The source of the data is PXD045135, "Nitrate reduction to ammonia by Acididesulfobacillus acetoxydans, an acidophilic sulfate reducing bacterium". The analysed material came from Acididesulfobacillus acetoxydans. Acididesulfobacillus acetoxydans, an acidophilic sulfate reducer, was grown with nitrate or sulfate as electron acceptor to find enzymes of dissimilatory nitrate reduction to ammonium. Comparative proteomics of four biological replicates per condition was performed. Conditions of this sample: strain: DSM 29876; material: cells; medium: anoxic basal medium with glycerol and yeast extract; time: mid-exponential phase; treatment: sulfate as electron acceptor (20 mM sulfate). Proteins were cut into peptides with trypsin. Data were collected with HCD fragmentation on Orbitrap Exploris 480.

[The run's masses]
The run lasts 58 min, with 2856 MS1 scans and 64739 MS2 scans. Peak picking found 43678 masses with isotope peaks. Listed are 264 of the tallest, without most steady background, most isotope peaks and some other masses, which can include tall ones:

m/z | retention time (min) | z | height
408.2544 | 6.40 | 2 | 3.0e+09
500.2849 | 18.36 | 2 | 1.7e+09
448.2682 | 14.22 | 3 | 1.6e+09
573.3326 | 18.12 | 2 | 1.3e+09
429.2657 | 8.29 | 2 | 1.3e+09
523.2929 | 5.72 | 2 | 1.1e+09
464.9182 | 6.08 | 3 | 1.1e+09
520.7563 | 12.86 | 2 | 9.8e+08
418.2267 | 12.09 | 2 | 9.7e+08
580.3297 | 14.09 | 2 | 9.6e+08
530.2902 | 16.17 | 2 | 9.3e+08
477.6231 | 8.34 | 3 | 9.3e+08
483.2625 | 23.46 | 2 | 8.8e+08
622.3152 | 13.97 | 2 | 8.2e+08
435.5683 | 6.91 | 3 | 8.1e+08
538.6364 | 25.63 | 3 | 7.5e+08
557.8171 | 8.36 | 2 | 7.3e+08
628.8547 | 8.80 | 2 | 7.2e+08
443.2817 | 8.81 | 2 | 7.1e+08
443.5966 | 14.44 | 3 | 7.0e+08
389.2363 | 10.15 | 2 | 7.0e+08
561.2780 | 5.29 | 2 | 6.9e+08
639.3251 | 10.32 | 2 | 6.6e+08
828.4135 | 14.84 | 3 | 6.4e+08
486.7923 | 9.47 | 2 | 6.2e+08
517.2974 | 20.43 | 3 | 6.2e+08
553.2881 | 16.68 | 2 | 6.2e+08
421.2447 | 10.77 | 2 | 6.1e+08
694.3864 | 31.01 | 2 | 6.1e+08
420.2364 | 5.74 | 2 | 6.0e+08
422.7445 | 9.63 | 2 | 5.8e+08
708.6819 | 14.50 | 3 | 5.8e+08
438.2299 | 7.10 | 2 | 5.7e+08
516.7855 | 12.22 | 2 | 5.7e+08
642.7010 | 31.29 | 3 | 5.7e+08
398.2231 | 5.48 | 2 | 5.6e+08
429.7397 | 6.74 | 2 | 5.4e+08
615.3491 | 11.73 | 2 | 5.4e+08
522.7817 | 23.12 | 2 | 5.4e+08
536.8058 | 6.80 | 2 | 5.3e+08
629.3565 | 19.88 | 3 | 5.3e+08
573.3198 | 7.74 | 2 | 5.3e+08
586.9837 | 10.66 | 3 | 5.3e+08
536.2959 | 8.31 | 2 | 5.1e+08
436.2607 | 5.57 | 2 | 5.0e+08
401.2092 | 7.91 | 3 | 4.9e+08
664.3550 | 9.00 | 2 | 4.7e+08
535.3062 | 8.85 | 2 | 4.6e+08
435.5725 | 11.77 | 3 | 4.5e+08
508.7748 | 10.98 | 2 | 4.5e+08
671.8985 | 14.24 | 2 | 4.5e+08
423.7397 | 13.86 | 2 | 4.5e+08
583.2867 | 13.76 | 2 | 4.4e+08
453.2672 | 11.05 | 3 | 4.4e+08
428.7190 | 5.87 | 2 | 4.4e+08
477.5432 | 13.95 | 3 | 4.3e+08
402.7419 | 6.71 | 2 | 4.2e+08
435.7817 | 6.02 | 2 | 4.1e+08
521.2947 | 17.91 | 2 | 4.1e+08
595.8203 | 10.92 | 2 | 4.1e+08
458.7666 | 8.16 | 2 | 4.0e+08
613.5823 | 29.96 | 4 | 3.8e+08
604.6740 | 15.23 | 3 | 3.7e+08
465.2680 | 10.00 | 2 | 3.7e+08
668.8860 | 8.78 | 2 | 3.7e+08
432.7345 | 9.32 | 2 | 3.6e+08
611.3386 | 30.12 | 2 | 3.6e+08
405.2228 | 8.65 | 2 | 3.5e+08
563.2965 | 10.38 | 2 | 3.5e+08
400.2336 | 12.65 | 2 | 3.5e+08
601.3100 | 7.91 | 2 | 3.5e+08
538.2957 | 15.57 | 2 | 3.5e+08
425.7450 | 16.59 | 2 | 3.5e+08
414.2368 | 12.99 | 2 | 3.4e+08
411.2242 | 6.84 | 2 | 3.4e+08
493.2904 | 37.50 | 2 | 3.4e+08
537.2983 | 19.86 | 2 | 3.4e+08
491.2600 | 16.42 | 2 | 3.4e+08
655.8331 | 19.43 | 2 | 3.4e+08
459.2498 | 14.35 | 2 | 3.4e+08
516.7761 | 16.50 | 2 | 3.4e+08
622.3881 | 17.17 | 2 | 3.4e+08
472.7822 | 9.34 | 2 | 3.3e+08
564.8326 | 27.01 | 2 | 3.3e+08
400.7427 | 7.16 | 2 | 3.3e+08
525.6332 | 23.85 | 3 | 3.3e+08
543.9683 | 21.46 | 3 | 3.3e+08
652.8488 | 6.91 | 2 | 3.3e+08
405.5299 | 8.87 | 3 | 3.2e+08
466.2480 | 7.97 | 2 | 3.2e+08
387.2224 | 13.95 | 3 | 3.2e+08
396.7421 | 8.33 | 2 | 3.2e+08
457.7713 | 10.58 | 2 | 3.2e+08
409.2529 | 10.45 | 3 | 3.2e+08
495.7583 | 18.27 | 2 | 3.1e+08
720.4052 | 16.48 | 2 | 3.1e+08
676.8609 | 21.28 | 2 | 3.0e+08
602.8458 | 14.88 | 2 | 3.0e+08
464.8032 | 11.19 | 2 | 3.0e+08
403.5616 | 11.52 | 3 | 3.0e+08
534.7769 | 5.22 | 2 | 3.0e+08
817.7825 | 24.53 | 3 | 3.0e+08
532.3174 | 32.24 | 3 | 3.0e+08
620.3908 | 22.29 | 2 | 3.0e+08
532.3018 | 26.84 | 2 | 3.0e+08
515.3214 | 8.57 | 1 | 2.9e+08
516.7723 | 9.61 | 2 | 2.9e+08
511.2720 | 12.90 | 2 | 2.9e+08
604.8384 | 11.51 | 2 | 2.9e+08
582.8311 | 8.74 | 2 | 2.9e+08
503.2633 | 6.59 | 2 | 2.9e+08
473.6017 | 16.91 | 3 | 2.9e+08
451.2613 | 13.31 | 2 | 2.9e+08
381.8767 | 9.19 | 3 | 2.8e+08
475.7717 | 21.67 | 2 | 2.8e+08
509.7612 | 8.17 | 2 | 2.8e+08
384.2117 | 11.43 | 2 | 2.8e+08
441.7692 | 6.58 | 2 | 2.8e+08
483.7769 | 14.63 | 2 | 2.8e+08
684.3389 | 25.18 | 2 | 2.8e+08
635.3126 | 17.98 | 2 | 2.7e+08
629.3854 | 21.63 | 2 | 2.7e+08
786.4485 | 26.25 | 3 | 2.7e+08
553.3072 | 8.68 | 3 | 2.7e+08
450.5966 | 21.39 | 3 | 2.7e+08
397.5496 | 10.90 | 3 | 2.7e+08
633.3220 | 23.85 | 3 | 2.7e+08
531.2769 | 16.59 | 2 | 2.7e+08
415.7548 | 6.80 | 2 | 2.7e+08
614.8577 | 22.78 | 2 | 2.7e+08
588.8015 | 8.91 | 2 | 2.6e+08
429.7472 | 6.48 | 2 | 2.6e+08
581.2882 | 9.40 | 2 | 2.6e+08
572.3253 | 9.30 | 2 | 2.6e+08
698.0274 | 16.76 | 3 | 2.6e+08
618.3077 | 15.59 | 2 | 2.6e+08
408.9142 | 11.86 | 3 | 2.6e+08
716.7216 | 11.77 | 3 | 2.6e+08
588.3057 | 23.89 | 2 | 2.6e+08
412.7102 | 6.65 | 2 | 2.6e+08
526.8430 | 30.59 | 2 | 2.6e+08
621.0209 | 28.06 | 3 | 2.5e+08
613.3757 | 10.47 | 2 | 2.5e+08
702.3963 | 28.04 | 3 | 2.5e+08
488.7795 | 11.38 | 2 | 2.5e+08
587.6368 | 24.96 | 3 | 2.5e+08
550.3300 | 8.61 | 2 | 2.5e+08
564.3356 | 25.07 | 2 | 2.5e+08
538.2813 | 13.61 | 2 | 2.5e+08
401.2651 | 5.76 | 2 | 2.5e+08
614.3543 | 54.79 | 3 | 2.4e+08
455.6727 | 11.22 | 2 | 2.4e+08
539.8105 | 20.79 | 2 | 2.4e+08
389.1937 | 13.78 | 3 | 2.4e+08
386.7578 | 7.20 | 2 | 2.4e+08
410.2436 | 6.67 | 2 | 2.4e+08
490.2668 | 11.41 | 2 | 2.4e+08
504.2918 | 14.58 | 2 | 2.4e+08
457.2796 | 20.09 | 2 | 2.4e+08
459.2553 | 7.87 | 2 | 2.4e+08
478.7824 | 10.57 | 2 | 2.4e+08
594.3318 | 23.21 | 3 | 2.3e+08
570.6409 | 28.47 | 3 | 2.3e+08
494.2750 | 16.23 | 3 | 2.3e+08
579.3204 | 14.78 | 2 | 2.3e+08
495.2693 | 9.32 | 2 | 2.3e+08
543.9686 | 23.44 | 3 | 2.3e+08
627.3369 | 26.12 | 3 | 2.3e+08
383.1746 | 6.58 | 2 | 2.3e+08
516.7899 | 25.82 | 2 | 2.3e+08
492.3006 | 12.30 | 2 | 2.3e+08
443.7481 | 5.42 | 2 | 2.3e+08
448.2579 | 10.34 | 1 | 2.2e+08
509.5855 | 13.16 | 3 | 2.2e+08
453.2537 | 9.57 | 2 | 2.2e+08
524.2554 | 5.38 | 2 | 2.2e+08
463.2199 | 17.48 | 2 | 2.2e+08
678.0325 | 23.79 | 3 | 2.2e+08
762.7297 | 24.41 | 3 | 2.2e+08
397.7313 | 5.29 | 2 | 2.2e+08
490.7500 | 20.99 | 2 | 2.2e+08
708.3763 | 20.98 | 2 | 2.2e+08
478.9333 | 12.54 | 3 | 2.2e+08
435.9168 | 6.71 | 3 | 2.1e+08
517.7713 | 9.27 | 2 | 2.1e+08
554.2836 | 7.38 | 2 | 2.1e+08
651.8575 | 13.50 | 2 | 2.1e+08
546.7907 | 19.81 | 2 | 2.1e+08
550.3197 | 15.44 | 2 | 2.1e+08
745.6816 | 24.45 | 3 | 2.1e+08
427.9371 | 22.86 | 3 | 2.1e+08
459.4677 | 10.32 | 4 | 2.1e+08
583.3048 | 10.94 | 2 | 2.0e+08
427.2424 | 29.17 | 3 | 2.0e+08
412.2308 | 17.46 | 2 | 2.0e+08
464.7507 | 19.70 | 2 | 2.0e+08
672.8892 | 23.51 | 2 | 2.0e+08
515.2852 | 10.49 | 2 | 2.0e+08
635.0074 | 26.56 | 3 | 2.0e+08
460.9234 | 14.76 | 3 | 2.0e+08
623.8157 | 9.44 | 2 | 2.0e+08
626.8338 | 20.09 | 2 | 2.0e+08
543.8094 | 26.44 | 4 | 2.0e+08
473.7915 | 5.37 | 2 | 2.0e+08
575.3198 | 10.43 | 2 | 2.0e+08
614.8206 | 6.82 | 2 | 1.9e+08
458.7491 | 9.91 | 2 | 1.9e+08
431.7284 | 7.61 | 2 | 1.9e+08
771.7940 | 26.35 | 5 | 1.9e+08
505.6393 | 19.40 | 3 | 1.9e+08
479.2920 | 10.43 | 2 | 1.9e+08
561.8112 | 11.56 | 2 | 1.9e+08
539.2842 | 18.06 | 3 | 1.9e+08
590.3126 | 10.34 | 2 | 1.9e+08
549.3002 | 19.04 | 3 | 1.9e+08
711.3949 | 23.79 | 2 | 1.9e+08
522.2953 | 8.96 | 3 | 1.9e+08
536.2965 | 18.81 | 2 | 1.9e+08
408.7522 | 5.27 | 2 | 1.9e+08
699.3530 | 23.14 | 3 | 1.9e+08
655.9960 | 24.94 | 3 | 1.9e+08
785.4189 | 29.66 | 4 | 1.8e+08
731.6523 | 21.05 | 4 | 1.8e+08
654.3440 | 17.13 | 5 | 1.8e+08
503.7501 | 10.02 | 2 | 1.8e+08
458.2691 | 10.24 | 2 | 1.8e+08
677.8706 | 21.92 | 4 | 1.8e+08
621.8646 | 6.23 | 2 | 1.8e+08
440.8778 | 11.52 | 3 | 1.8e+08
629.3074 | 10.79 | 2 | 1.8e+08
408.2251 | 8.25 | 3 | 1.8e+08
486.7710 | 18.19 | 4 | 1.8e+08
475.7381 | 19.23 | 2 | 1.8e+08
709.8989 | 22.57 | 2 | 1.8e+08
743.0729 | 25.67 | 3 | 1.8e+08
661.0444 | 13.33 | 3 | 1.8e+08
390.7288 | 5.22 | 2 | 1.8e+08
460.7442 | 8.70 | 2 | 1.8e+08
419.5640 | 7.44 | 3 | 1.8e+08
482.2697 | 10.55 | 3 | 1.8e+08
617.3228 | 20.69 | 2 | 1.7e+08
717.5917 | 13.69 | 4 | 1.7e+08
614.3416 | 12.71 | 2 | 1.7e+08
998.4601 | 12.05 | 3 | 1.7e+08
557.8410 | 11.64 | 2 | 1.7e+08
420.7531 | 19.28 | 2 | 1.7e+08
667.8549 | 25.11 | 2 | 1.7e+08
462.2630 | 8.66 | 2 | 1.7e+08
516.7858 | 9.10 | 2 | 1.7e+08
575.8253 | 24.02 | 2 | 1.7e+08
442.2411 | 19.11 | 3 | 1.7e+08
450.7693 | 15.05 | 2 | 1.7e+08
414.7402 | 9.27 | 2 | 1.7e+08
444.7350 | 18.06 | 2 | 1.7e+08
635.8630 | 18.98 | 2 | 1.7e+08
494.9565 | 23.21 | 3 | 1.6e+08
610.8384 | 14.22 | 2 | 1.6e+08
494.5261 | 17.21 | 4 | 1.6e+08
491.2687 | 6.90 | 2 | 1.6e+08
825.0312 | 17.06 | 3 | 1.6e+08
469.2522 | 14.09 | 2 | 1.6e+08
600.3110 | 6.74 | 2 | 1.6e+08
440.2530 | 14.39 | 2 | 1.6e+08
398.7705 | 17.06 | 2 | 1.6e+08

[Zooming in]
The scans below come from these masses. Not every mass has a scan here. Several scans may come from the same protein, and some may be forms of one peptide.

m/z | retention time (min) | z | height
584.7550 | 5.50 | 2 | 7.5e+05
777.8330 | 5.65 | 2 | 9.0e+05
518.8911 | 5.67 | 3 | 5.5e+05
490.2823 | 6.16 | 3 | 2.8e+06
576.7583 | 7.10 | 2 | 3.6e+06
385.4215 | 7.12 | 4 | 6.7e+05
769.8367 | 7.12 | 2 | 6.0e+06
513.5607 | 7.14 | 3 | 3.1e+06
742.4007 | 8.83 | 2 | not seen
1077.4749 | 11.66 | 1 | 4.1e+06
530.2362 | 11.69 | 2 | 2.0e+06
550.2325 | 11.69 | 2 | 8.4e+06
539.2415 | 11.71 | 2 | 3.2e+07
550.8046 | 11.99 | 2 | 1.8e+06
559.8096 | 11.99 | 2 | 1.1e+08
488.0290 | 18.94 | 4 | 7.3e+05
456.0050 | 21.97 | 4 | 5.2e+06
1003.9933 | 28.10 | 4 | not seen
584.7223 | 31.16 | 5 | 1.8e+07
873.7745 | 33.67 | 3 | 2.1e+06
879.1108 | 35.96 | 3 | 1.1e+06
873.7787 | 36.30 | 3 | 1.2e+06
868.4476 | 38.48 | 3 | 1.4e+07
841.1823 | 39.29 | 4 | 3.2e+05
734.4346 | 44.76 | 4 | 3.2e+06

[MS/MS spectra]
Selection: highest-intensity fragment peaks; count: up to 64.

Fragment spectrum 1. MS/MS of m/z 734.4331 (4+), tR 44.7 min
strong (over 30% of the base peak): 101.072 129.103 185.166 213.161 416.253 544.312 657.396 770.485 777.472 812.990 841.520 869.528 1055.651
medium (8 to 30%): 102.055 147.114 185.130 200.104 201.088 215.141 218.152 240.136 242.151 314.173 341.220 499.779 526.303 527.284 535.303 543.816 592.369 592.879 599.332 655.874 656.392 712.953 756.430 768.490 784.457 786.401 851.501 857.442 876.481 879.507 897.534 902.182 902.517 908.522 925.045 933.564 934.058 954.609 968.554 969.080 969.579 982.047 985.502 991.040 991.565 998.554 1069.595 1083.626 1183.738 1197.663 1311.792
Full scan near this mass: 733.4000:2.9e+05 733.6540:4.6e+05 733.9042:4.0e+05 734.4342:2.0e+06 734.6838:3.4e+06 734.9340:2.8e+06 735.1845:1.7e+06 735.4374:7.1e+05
Hits:
#1 LVQAKESLEAQLAEIQKTLALLQPTAK	almost certain
Peaks accounted for:
imm(Q) 101.072
imm(E) 102.055
y1-H2O 129.103
y1 147.114
int(LA) 185.130
a2 185.166
int(QA) 200.104
int(EA) 201.088
b2 213.161
int(TL) 215.141
y2 218.152
int(QL) 242.151
int(LEA) 314.173
b3 341.220
y4 416.253
b9 2+ 499.779
y5-H2O 526.303
y5-NH3 527.284
b10 2+ 535.303
y5 544.312
y11 2+ 592.369
b11 2+ 599.332
b12 2+ 655.874
y6 657.396
y13 2+ 712.953
b7 756.430
y7 770.485
y14 2+ 777.472
y15 2+ 812.990
y8 841.520
b8-H2O 851.501
y16 2+ 869.528
b16 2+ 876.481
y17-NH3 2+ 925.045
y17 2+ 933.564
y17 2+ isotope 934.058
y9 954.609
y18 2+ 969.080
y18 2+ isotope 969.579
b18-H2O 2+ 982.047
b18 2+ 991.040
b9 998.554
y10 1055.651
b10 1069.595
y11 1183.738
b11 1197.663
y12 1311.792

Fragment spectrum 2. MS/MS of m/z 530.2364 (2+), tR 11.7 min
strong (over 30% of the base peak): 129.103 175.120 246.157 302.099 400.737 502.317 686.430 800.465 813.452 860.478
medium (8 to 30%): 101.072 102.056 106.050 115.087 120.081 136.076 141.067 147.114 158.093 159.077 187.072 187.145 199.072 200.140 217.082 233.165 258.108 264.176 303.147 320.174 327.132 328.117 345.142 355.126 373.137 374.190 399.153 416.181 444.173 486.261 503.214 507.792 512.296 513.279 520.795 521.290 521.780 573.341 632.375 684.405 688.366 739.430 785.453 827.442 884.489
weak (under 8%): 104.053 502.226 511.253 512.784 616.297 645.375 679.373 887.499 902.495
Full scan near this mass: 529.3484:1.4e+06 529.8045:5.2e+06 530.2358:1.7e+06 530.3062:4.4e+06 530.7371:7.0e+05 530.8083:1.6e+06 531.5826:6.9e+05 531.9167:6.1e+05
Hits:
#1 ADDAALSAQE[Dehydrated]S	more likely than not
#2 ADDAALSAQES[Dehydrated]	less likely
The fragments leave the site open.
Peaks accounted for (first sequence):
imm(Q) 101.072
y1 106.050
a2 159.077
b2 187.072
y2-H2O 199.072
y2 217.082
int(DAA) 258.108
b3 302.099
y3-H2O 327.132
y3-NH3 328.117
y3 345.142
b4-H2O 355.126
b4 373.137
y4-NH3 399.153
y4 416.181
b5 444.173
y5 503.214
y6 616.297

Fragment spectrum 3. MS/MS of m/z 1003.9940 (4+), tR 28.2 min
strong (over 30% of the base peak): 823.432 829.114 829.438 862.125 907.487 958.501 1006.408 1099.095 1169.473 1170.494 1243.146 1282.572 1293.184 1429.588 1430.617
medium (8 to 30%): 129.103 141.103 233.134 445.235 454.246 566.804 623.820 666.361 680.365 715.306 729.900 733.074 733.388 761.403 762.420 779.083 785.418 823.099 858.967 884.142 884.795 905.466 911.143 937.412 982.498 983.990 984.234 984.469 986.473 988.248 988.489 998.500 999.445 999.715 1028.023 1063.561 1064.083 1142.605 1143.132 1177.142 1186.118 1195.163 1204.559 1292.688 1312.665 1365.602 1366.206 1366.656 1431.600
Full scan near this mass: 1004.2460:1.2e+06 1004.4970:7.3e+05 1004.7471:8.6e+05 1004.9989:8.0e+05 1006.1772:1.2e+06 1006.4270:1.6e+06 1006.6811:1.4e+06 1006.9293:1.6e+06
Hits: unknown

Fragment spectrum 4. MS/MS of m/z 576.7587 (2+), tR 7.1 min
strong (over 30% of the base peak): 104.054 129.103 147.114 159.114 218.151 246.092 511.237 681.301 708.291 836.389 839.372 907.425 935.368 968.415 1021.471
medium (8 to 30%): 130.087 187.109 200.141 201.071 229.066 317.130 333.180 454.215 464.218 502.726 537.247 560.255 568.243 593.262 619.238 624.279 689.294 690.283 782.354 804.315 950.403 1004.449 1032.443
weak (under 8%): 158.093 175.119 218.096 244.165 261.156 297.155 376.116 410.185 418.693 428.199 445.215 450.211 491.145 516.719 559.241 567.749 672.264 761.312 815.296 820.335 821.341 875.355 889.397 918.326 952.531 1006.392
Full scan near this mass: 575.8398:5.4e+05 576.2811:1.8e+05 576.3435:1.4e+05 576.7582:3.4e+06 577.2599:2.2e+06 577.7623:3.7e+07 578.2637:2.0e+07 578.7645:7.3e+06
Hits:
#1 MNAKDEMDAK	almost certain
Peaks accounted for:
imm(M) 104.054
y1-H2O 129.103
y1-NH3 130.087
y1 147.114
y2-H2O 200.141
a2 218.096
y2 218.151
b2-NH3 229.066
b2 246.092
b3 317.130
y3 333.180
int(DEM) 376.116
y7-NH3 2+ 410.185
y7 2+ 418.693
b4-NH3 428.199
y8-H2O 2+ 445.215
y8 2+ 454.215
y4 464.218
int(DEMD) 491.145
y9-NH3 2+ 502.726
y9 2+ 511.237
b5 560.255
precursor-H2O 2+ 567.749
precursor-NH3 2+ 568.243
y5 593.262
b6-NH3 672.264
b6 689.294
y6-H2O 690.283
y6 708.291
b7 820.335
b7 isotope 821.341
y7 836.389
y8 907.425
b8-NH3 918.326
b8 935.368
y9-NH3 1004.449
b9 1006.392
y9 1021.471

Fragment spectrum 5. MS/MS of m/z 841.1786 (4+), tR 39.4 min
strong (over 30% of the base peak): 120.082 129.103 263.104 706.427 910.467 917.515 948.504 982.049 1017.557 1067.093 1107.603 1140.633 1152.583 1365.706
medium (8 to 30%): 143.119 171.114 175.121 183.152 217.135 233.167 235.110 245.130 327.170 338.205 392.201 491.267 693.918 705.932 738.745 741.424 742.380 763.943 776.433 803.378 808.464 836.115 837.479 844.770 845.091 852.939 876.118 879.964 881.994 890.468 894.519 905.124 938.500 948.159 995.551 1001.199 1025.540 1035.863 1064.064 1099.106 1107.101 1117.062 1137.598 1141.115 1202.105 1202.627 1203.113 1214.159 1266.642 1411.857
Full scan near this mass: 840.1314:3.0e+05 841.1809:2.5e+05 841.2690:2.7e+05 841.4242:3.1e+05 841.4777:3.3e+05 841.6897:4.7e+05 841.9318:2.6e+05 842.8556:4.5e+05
Hits:
#1 FDVSALPTQVAGEVKDFQPENWLDRKESR	highly likely
Peaks accounted for:
imm(F) 120.082
y1 175.121
a2 235.110
y2-NH3 245.130
b2 263.104
int(PTQ) 327.170
y5 2+ 338.205
y13 2+ 852.939
y23 3+ 910.467
y24 3+ 948.159
y18 2+ 1117.062
y19 2+ 1152.583
y20 2+ 1202.105

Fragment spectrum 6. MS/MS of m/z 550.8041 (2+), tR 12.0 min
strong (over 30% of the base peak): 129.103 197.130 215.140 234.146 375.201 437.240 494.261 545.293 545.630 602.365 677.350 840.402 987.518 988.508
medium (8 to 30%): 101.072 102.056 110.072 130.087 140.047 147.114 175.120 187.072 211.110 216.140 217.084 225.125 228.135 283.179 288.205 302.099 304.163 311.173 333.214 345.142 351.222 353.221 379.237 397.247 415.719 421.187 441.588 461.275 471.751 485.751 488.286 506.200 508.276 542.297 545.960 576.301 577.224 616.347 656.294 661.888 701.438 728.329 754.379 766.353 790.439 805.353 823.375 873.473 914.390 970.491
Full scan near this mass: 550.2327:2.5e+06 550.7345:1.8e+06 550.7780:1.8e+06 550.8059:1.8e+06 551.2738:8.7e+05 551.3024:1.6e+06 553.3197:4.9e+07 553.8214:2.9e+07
Hits:
#1 INT[Dehydrated]LTDQVSK	highly likely
Peaks accounted for:
imm(Q) 101.072
y1-H2O 129.103
y1-NH3 130.087
y1 147.114
b2-NH3 211.110
b2 228.135
y2 234.146
a3 283.179
b3 311.173
y3 333.214
int(TDQ) 345.142
y8 2+ 437.240
y4 461.275
y9-NH3 2+ 485.751
y9 2+ 494.261
b5-NH3 508.276
y5 576.301
y6 677.350
y7 790.439
y8 873.473
y9-NH3 970.491
y9 987.518

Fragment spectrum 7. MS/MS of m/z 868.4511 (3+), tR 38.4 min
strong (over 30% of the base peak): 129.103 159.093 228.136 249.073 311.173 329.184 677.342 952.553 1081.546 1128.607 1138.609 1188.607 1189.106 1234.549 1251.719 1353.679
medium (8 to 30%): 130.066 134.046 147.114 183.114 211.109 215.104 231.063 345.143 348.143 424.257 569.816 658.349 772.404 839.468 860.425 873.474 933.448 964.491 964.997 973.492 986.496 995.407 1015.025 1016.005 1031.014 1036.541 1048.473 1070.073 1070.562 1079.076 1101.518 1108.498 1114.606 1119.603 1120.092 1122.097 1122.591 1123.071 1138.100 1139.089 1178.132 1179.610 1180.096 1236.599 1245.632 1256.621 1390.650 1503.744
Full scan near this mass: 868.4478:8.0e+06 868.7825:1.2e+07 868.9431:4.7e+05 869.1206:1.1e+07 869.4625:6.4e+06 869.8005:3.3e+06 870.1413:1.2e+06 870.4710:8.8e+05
Relative to scan 6, the neutral mass is about 1502.74 Da heavier. Recurring here: that scan's b2. Moved by the same mass, divided by the ion's charge: that scan's y8 2+ to 1188.607 (y21 2+ here), y9 2+ to 1245.632 (y22 2+ here).
Hits:
#1 INTLTDQVSKLGVWDRWGSVVDD	almost certain
Peaks accounted for:
y1 134.046
imm(W) 159.093
b2-NH3 211.109
int(VD) 215.104
b2 228.136
y2-H2O 231.063
y2 249.073
b3-H2O 311.173
b3 329.184
int(TDQ) 345.143
y3 348.143
b4-H2O 424.257
b6 658.349
y8 933.448
y17-H2O 2+ 964.491
y17-NH3 2+ 964.997
y17 2+ 973.492
y18 2+ 1031.014
y9 1048.473
b19-H2O 2+ 1070.073
b19-NH3 2+ 1070.562
b19 2+ 1079.076
y19 2+ 1081.546
b20-H2O 2+ 1119.603
b20-NH3 2+ 1120.092
b20 2+ 1128.607
y20 2+ 1138.100
b21 2+ 1178.132
y21-H2O 2+ 1179.610
y21-NH3 2+ 1180.096
y21 2+ 1188.607
y21 2+ isotope 1189.106
y10 1234.549
y22-H2O 2+ 1236.599
y22 2+ 1245.632
y12 1390.650
y13 1503.744
Probable co-eluting peptide: IKGTNPDLIWLPGYYNDDGLIVK (3+), giving y1 147.114, b8 839.468, y8 873.474, b9 952.553, y9 1036.541, b11 1251.719, y11 1256.621, y12 1353.679

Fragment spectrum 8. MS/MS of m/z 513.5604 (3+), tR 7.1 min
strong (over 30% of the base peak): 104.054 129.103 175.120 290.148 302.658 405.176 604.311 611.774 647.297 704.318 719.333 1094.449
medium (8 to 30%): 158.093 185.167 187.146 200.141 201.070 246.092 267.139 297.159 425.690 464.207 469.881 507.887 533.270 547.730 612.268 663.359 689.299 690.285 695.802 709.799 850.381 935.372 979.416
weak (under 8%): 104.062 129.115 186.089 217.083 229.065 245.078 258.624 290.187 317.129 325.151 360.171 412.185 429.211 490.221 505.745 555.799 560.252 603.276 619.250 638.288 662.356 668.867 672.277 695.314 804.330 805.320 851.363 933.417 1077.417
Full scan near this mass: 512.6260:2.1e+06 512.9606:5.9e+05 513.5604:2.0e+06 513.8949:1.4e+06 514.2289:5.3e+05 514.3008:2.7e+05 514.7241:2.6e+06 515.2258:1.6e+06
Compared with scan 4, the neutral mass is about 386.16 Da heavier. The peaks in common include scan 4's b2, b3, b5, b6 and b8. Moved by the same mass: that scan's y1 to 533.270 (y4 here), y2 to 604.311 (y5 here), y3 to 719.333 (y6 here), y4 to 850.381 (y7 here), y5 to 979.416 (y8 here).
Hits:
#1 MNAKDEMDAKDDR	almost certain
Peaks accounted for:
imm(M) 104.054
imm(R) 129.115
y1-NH3 158.093
y1 175.120
int(NA) 186.089
int(AK) 200.141
int(DE-CO) 217.083
b2-NH3 229.065
int(DE) 245.078
b2 246.092
y4-NH3 2+ 258.624
y4 2+ 267.139
y2 290.148
y5 2+ 302.658
b3 317.129
y6 2+ 360.171
y3 405.176
y7 2+ 425.690
int(NAKD) 429.211
y12 3+ 469.881
y8 2+ 490.221
precursor-NH3 3+ 507.887
y4 533.270
y9 2+ 547.730
b5 560.252
y5 604.311
y10 2+ 611.774
y11-H2O 2+ 638.288
y11 2+ 647.297
b6-NH3 672.277
b6 689.299
y12-H2O 2+ 695.314
y12-NH3 2+ 695.802
y12 2+ 704.318
y6 719.333
y7 850.381
b8 935.372
y8 979.416
y9-NH3 1077.417
y9 1094.449

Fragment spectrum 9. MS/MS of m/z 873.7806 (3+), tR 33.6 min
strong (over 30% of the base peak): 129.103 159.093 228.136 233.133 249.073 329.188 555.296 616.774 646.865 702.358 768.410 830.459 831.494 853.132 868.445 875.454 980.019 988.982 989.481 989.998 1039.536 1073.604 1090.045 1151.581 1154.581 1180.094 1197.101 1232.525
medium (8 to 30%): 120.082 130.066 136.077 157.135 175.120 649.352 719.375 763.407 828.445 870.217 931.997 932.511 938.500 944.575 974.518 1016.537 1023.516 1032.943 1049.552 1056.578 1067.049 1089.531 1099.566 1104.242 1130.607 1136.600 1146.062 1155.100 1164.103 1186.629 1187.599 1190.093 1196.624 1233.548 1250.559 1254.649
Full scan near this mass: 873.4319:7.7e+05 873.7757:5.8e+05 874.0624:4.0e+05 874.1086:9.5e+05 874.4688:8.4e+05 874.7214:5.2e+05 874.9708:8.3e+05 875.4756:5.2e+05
Hits:
#1 INTLTDQVSKLGVW[Oxidation]DRWGSVVDD	less likely
#2 INTLTDQVSKLGVWDRW[Oxidation]GSVVDD	less likely
The fragments leave the site open.
Peaks accounted for (first sequence):
imm(W) 159.093
b2 228.136
y2 249.073
b3 329.188
y10-H2O 2+ 616.774
b8-NH3 868.445
y19 2+ 1089.531
b20 2+ 1136.600
y20 2+ 1146.062
y21-H2O 2+ 1187.599
y10-H2O 1232.525
y10-NH3 1233.548
y10 1250.559

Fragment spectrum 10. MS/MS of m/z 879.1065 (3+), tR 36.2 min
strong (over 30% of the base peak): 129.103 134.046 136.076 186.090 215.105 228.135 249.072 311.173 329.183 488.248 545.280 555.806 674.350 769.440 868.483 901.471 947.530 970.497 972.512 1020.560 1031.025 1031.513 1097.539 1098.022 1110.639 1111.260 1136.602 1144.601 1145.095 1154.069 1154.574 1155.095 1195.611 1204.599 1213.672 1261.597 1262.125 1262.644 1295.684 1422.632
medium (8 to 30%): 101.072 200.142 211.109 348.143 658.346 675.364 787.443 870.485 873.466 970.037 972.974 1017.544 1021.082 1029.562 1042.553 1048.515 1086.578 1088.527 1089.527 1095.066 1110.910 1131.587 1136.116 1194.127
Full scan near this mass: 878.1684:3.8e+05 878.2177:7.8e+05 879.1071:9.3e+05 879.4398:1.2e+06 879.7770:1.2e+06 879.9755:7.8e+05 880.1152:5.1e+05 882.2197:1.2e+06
Hits:
#1 INTLTDQVSKLGVWDRW[Dioxidation]GSVVDD	about even
#2 INTLTDQVSKLGVW[Dioxidation]DRWGSVVDD	about even
The fragments leave the site open.
Peaks accounted for (first sequence):
imm(Q) 101.072
y1 134.046
a2 200.142
b2-NH3 211.109
b2 228.135
y2 249.072
b3-H2O 311.173
b3 329.183
y3 348.143
b6 658.346
b14-H2O 2+ 769.440
b9 972.512
b18-H2O 2+ 1042.553
y19-H2O 2+ 1088.527
b19 2+ 1095.066
y19 2+ 1097.539
b20 2+ 1144.601
b20 2+ isotope 1145.095
y20 2+ 1154.069
y20 2+ isotope 1154.574
b21 2+ 1194.127
y21-H2O 2+ 1195.611
y21 2+ 1204.599
b11 1213.672
y22 2+ 1261.597
y12 1422.632

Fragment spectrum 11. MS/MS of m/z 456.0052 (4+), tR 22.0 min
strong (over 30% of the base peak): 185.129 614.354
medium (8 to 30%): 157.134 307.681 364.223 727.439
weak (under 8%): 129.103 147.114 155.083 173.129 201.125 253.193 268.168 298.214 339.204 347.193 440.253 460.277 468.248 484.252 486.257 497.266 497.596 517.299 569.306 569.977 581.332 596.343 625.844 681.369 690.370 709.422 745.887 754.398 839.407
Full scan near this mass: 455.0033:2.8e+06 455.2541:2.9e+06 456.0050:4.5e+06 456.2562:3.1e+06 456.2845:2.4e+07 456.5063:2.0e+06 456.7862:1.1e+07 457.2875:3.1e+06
Hits:
#1 LSLQELGLKNKDSYGR	highly likely
Peaks accounted for:
a2 173.129
b2 201.125
y8 2+ 484.252
y10 2+ 569.306
y15 3+ 569.977
y11 2+ 625.844
y12-H2O 2+ 681.369
y12 2+ 690.370
y13-NH3 2+ 745.887
y13 2+ 754.398
y7 839.407
Probable co-eluting peptide: ALLPGIAEK (2+), giving y1 147.114, b2 185.129, b3 298.214, y3 347.193, y4 460.277, y5 517.299, y6 614.354, y7 727.439

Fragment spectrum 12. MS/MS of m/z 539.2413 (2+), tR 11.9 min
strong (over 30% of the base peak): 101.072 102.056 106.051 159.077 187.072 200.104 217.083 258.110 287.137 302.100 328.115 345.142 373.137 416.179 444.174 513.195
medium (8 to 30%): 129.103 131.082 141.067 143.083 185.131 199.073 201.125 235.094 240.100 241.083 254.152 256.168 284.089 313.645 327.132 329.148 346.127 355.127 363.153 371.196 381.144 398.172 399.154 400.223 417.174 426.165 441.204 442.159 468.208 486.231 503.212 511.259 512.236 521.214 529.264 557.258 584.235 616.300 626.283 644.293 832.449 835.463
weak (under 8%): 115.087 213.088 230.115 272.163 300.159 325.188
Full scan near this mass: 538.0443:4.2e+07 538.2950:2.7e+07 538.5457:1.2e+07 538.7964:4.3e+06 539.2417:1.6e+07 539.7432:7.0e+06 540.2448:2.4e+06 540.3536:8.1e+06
Hits:
#1 ADDAALSAQES	almost certain
Peaks accounted for:
imm(Q) 101.072
imm(E) 102.056
y1 106.051
int(AA-CO) 115.087
int(AA) 143.083
a2 159.077
int(AL) 185.131
b2 187.072
int(AQ) 200.104
int(LS) 201.125
y2-H2O 217.083
int(QE-CO) 230.115
y2 235.094
int(QE-H2O) 240.100
int(ALS-H2O) 254.152
int(AAL) 256.168
int(QE) 258.110
int(ALS) 272.163
b3-H2O 284.089
int(SAQ) 287.137
b3 302.100
int(AQE) 329.148
y3-H2O 345.142
y3-NH3 346.127
b4-H2O 355.127
y3 363.153
int(DAAL) 371.196
b4 373.137
int(LSAQ) 400.223
y4-H2O 416.179
b5-H2O 426.165
b5 444.174
y5-H2O 503.212
a6 529.264
b6 557.258
y6-H2O 616.300
b7-H2O 626.283
b7 644.293

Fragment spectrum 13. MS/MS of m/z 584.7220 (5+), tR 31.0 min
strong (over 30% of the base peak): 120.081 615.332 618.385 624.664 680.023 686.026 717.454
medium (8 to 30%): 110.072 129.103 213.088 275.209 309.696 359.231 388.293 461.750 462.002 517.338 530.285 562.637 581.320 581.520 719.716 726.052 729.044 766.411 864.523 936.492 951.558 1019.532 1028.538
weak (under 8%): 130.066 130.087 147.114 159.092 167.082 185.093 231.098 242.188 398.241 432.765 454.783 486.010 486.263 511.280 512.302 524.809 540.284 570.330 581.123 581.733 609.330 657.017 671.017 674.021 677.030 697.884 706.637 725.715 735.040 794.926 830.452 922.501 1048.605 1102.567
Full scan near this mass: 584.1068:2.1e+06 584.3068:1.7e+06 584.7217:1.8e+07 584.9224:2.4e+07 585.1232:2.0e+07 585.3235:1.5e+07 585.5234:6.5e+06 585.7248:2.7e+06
Hits: no reliable match

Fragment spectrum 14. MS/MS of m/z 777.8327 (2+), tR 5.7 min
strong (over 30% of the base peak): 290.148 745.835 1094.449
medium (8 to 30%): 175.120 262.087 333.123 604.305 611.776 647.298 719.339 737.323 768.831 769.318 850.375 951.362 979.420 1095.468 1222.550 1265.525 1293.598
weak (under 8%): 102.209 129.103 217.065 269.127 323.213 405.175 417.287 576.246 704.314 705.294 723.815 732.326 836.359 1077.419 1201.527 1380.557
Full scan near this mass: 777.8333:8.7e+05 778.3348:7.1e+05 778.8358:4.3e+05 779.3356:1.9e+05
Against scan 8, the neutral mass is about 15.99 Da heavier. Recurring here: that scan's y5, y6, y7, y8, y9, y10 2+, y11 2+ and y12 2+. Moved by the same mass: that scan's b2 to 262.087, b3 to 333.123, b5 to 576.246, b6 to 705.294, b8 to 951.362.
Hits:
#1 M[Oxidation]NAKDEMDAKDDR	almost certain
Peaks accounted for:
y1 175.120
b2 262.087
b3-CH4SO 269.127
y2 290.148
b3 333.123
y3 405.175
b5 576.246
y5 604.305
y10 2+ 611.776
y11 2+ 647.298
y12 2+ 704.314
b6 705.294
y6 719.339
precursor-CH4SO 2+ 745.835
precursor-H2O 2+ 768.831
precursor-NH3 2+ 769.318
y7 850.375
b8 951.362
y8 979.420
y9-NH3 1077.419
y9 1094.449
b11-CH4SO 1201.527
y10 1222.550
b11 1265.525
y11 1293.598
b12 1380.557

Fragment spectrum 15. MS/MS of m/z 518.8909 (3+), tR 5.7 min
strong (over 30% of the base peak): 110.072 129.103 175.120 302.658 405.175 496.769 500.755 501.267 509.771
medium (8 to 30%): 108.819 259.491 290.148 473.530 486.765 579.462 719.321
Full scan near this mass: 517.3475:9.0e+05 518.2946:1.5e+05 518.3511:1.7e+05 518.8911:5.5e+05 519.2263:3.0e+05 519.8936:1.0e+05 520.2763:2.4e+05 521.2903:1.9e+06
Same neutral mass as scan 14, in a different charge state and at about the same time. A modification may sit on another residue here, which would move the fragments between the two sites. The peaks in common include that scan's y1, y2 and y3.
Hits:
#1 MNAKDEM[Oxidation]DAKDDR	about even
#2 M[Oxidation]NAKDEMDAKDDR	less likely
The fragments leave the site open.
Peaks accounted for (first sequence):
y1 175.120
y2 290.148
y5 2+ 302.658
y3 405.175

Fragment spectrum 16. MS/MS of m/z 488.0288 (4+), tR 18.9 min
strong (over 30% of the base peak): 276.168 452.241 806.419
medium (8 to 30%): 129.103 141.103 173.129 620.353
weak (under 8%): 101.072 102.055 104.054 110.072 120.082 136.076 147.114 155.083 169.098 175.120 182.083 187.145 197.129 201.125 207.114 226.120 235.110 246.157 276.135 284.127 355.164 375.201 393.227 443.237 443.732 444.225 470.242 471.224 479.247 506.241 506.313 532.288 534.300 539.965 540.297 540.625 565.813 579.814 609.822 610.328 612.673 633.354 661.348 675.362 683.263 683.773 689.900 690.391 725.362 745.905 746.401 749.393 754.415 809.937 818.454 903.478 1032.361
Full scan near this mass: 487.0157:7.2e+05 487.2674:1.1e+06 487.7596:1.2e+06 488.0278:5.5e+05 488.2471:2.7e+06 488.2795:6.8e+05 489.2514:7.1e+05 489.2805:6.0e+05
Compared with scan 11, this peptide measures about 128.09 Da heavier. The peaks in common include that scan's b2. Moved by the same mass, divided by the ion's charge: that scan's y10 2+ to 633.354 (y11 2+ here), y11 2+ to 689.900 (y12 2+ here), y12 2+ to 754.415 (y13 2+ here), y13 2+ to 818.454 (y14 2+ here), y15 3+ to 612.673 (y16 3+ here).
Hits:
#1 LSLQELGLKNKDSYGRK	highly likely
Peaks accounted for:
imm(Q) 101.072
imm(E) 102.055
y1-H2O 129.103
imm(Y) 136.076
y1 147.114
a2 173.129
b2 201.125
y5 610.328
y16 3+ 612.673
y11 2+ 633.354
y12 2+ 689.900
y6 725.362
y13-NH3 2+ 745.905
y13-NH3 2+ isotope 746.401
y13 2+ 754.415
y14-NH3 2+ 809.937
y14 2+ 818.454
Probable co-eluting peptide: APGENIFAR (2+), giving b2 169.098, y1 175.120, b3 226.120, y2 246.157, b4 355.164, y3 393.227, y4 506.313, y5 620.353, y7 806.419, y8 903.478

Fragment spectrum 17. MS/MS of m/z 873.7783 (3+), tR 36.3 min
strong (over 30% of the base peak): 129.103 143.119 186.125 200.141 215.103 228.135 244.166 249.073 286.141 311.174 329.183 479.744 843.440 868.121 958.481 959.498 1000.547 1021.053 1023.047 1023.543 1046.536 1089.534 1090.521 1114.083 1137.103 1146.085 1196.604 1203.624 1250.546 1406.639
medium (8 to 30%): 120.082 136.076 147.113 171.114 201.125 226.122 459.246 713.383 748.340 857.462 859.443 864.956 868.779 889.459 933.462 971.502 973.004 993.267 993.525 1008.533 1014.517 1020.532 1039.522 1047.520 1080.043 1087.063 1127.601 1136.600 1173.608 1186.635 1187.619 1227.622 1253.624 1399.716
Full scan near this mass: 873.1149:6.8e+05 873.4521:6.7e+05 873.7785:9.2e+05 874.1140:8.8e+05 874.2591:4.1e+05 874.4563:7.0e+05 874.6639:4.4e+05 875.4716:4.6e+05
Hits:
#1 INTLTDQVSKLGVW[Oxidation]DRWGSVVDD	less likely
#2 INTLTDQVSKLGVWDRW[Oxidation]GSVVDD	less likely
The fragments leave the site open.
Peaks accounted for (first sequence):
a2 200.141
b2 228.135
y2 249.073
b3-H2O 311.174
b3 329.183
y8 933.462
b19 2+ 1087.063
y19 2+ 1089.534
b20-H2O 2+ 1127.601
b20 2+ 1136.600
b20 2+ isotope 1137.103
y20 2+ 1146.085
y21 2+ 1196.604
y10 1250.546
y22 2+ 1253.624
y12 1406.639

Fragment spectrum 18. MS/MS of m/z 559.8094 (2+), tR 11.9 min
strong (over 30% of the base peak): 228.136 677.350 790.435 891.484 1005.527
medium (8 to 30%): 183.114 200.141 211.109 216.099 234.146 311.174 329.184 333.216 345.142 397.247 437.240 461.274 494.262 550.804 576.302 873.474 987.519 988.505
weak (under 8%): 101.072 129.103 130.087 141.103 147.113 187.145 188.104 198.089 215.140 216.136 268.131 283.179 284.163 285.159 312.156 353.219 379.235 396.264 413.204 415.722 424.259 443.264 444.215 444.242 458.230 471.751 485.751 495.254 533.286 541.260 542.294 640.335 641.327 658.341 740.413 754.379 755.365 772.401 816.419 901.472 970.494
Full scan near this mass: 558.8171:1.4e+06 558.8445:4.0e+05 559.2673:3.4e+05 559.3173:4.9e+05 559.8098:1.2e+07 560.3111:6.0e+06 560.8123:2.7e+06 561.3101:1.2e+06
Against scan 6, the neutral mass is about 18.01 Da heavier. The peaks in common include scan 6's b2, y1, y2, y3, y4, y5, y6 and y7. Moved by the same mass: scan 6's b3 to 329.184, y8 to 891.484, y9 to 1005.527.
Hits:
#1 INTLTDQVSK	almost certain
Peaks accounted for:
imm(Q) 101.072
y1-H2O 129.103
y1-NH3 130.087
y1 147.113
int(TL-CO) 187.145
int(NT-CO) 188.104
int(NT-H2O) 198.089
a2 200.141
b2-NH3 211.109
int(TL) 215.140
int(NT) 216.099
y2-H2O 216.136
b2 228.136
y2 234.146
b3-H2O 311.174
b3-NH3 312.156
b3 329.184
y3 333.216
int(TDQ) 345.142
b4-H2O 424.259
y8-H2O 2+ 437.240
y4-H2O 443.264
int(LTDQ) 458.230
y4 461.274
y9-H2O 2+ 494.262
precursor-H2O 2+ 550.804
y5 576.302
b6-H2O 640.335
b6 658.341
y6 677.350
y7 790.435
y8-H2O 873.474
y8 891.484
y9-H2O 987.519
y9-NH3 988.505
y9 1005.527

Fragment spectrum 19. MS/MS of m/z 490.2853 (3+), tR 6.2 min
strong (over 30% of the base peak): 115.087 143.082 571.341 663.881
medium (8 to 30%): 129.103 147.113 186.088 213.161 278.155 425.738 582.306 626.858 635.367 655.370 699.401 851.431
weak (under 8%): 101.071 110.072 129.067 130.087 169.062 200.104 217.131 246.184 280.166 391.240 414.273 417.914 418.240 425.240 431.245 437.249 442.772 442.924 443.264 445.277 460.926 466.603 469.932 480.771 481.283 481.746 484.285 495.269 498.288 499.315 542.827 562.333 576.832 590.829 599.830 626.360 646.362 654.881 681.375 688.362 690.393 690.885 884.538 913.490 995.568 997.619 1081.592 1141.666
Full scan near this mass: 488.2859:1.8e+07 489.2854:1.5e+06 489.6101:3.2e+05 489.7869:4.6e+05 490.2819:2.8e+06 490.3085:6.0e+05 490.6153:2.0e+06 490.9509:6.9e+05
Hits:
#1 AAGQGSIGKREPAVK	almost certain
Peaks accounted for:
imm(Q) 101.071
a2 115.087
int(AG) 129.067
y1-H2O 129.103
y1-NH3 130.087
b2 143.082
y1 147.113
int(GQ) 186.088
b3 200.104
y2 246.184
y4 414.273
y8 2+ 442.772
y13 3+ 442.924
y14 3+ 466.603
precursor-H2O 3+ 484.285
y9 2+ 499.315
y10 2+ 542.827
y11-H2O 2+ 562.333
y11 2+ 571.341
y12-H2O 2+ 626.360
y12-NH3 2+ 626.858
y12 2+ 635.367
y13-H2O 2+ 654.881
y13-NH3 2+ 655.370
y13 2+ 663.881
y14-H2O 2+ 690.393
y14-NH3 2+ 690.885
y8 884.538
y9 997.619
y11 1141.666

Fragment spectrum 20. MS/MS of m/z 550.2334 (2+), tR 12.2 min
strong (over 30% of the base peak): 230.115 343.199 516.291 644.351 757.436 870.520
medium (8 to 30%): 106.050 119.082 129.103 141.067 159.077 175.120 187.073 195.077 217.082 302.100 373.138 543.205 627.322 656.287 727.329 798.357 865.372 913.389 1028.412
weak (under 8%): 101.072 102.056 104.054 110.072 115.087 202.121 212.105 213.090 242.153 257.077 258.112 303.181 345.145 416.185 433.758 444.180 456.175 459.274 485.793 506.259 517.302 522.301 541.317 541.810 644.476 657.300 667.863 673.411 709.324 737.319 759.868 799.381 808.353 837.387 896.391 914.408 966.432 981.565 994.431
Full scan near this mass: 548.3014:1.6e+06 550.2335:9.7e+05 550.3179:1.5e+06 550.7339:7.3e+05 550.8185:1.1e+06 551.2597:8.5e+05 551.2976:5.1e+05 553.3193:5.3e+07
Against scan 12, this peptide measures about 21.98 Da heavier. Shared peaks include scan 12's b2, b3, b4, b5 and y1. Shifted by that mass: that scan's y2 to 257.077.
Hits:
#1 ADDAALSAQES, carrying a sodium ion in place of a proton (+21.982 Da) at an undetermined site	highly likely
Peaks accounted for:
imm(Q) 101.072
y1 106.050
a2 159.077
b2 187.073
y2 257.077
int(DAA) 258.112
b3 302.100
int(AALS) 343.199
a4 345.145
b4 373.138
b5 444.180
y4 456.175
y5 543.205
y6 656.287
y7-H2O 709.324
y7 727.329
y8 798.357
y9 913.389
b10 994.431
y10 1028.412

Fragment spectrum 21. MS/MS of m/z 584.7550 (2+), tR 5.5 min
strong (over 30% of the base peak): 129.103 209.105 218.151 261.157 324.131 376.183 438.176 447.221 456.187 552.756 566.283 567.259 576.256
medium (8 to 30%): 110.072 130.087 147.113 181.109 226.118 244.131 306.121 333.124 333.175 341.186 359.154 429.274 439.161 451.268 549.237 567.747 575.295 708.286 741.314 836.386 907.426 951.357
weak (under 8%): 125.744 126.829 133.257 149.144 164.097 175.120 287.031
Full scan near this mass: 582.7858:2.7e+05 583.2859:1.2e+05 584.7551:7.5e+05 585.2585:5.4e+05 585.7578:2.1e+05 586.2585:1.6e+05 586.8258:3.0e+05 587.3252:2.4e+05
Relative to scan 4, the neutral mass is about 15.99 Da heavier. The peaks in common include scan 4's y1, y2, y3, y6, y7 and y8. Shifted by that mass: scan 4's b3 to 333.124, b5 to 576.256, b8 to 951.357.
Hits:
#1 M[Oxidation]NAKDEMDAK	almost certain
Peaks accounted for:
y1-H2O 129.103
y1-NH3 130.087
y1 147.113
y2 218.151
b3 333.124
y3 333.175
precursor-CH4SO 2+ 552.756
b5 576.256
y6 708.286
y7 836.386
y8 907.426
b8 951.357

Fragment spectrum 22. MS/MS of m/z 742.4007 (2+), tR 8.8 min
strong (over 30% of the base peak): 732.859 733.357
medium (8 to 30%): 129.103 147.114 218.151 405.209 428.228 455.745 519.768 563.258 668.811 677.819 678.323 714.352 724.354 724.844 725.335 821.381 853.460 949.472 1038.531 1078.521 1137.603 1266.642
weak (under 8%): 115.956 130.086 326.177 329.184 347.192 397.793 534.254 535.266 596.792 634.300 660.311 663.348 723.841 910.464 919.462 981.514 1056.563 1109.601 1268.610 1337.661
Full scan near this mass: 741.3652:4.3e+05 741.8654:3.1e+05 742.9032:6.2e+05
Hits:
#1 RAAEPAGTVGAGVEAK	almost certain
Peaks accounted for:
y1-H2O 129.103
y1-NH3 130.086
y1 147.114
y2 218.151
y3-H2O 329.184
y3 347.192
b4 428.228
b10 2+ 455.745
b12 2+ 519.768
b9 853.460
b10 910.464
b11 981.514
b12 1038.531
y12 1056.563
a13 1109.601
b13 1137.603
b14 1266.642
b15 1337.661
Probable co-eluting peptide: QRYDAWKENGSK (2+), giving y4 405.209, y5 534.254, b4 563.258, y8 919.462

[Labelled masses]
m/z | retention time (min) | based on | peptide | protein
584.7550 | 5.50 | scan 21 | M[Oxidation]NAKDEMDAK | Methyl-viologen-reducing hydrogenase, delta subunit (A0A8S0VYR2)
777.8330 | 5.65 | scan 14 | M[Oxidation]NAKDEMDAKDDR | Methyl-viologen-reducing hydrogenase, delta subunit (A0A8S0VYR2)
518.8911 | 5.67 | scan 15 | MNAKDEM[Oxidation]DAKDDR (site uncertain) | Methyl-viologen-reducing hydrogenase, delta subunit (A0A8S0VYR2)
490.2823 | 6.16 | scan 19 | AAGQGSIGKREPAVK | DNA-directed DNA polymerase (A0A8S0Y1R6)
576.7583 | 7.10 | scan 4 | MNAKDEMDAK | Methyl-viologen-reducing hydrogenase, delta subunit (A0A8S0VYR2)
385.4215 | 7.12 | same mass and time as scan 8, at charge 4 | MNAKDEMDAKDDR | Methyl-viologen-reducing hydrogenase, delta subunit (A0A8S0VYR2)
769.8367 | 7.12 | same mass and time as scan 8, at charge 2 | MNAKDEMDAKDDR | Methyl-viologen-reducing hydrogenase, delta subunit (A0A8S0VYR2)
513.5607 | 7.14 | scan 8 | MNAKDEMDAKDDR | Methyl-viologen-reducing hydrogenase, delta subunit (A0A8S0VYR2)
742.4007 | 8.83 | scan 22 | RAAEPAGTVGAGVEAK | DNA-directed DNA polymerase (A0A8S0Y1R6)
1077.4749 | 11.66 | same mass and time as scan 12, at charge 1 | ADDAALSAQES | DUF5320 domain-containing protein (A0A8S0WNX9)
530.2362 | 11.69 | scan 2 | ADDAALSAQE[Dehydrated]S (site uncertain) | DUF5320 domain-containing protein (A0A8S0WNX9)
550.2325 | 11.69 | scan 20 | ADDAALSAQES with a sodium ion in place of a proton (+21.982 Da); the site is not settled | DUF5320 domain-containing protein (A0A8S0WNX9)
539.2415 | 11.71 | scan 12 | ADDAALSAQES | DUF5320 domain-containing protein (A0A8S0WNX9)
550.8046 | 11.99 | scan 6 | INT[Dehydrated]LTDQVSK | Methyl-viologen-reducing hydrogenase, delta subunit (A0A8S0VYR2)
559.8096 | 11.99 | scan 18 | INTLTDQVSK | Methyl-viologen-reducing hydrogenase, delta subunit (A0A8S0VYR2)
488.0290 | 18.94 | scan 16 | LSLQELGLKNKDSYGRK | Stage III sporulation protein AG (A0A8S0WPS5)
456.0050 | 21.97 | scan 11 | LSLQELGLKNKDSYGR | Stage III sporulation protein AG (A0A8S0WPS5)
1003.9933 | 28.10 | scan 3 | unassigned | -
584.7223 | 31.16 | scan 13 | unassigned | -
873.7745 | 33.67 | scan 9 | INTLTDQVSKLGVW[Oxidation]DRWGSVVDD (only a guess) | Methyl-viologen-reducing hydrogenase, delta subunit (A0A8S0VYR2), if the peptide is right
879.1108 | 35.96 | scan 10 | INTLTDQVSKLGVWDRW[Dioxidation]GSVVDD (site uncertain) | Methyl-viologen-reducing hydrogenase, delta subunit (A0A8S0VYR2)
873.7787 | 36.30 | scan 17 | INTLTDQVSKLGVW[Oxidation]DRWGSVVDD (only a guess) | Methyl-viologen-reducing hydrogenase, delta subunit (A0A8S0VYR2), if the peptide is right
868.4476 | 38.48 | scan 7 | INTLTDQVSKLGVWDRWGSVVDD | Methyl-viologen-reducing hydrogenase, delta subunit (A0A8S0VYR2)
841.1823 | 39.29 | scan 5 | FDVSALPTQVAGEVKDFQPENWLDRKESR | 3-oxoacyl-[acyl-carrier-protein] synthase 2 (A0A8S0WQM3)
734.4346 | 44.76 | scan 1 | LVQAKESLEAQLAEIQKTLALLQPTAK | DUF5320 domain-containing protein (A0A8S0WNX9)

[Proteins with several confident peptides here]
- Scans 1, 2, 12 and 20: 2 peptides of DUF5320 domain-containing protein (DEACI_1465, A0A8S0WNX9). These scans cover residues 56-93 of its 93 residues.
- Scans 4, 6, 7, 8, 10, 14, 15, 18 and 21: 4 peptides of Methyl-viologen-reducing hydrogenase, delta subunit (DEACI_4126, A0A8S0VYR2). These scans cover residues 1-13 and 125-147 of its 147 residues. Scans 9 and 17 may belong here too.
- Scans 11 and 16: 2 peptides of Stage III sporulation protein AG (DEACI_2498, A0A8S0WPS5). These scans cover residues 9-25 of its 269 residues.
- Scans 19 and 22: 2 peptides of DNA-directed DNA polymerase (DEACI_0489, A0A8S0Y1R6). These scans cover residues 405-419 and 537-552 of its 632 residues.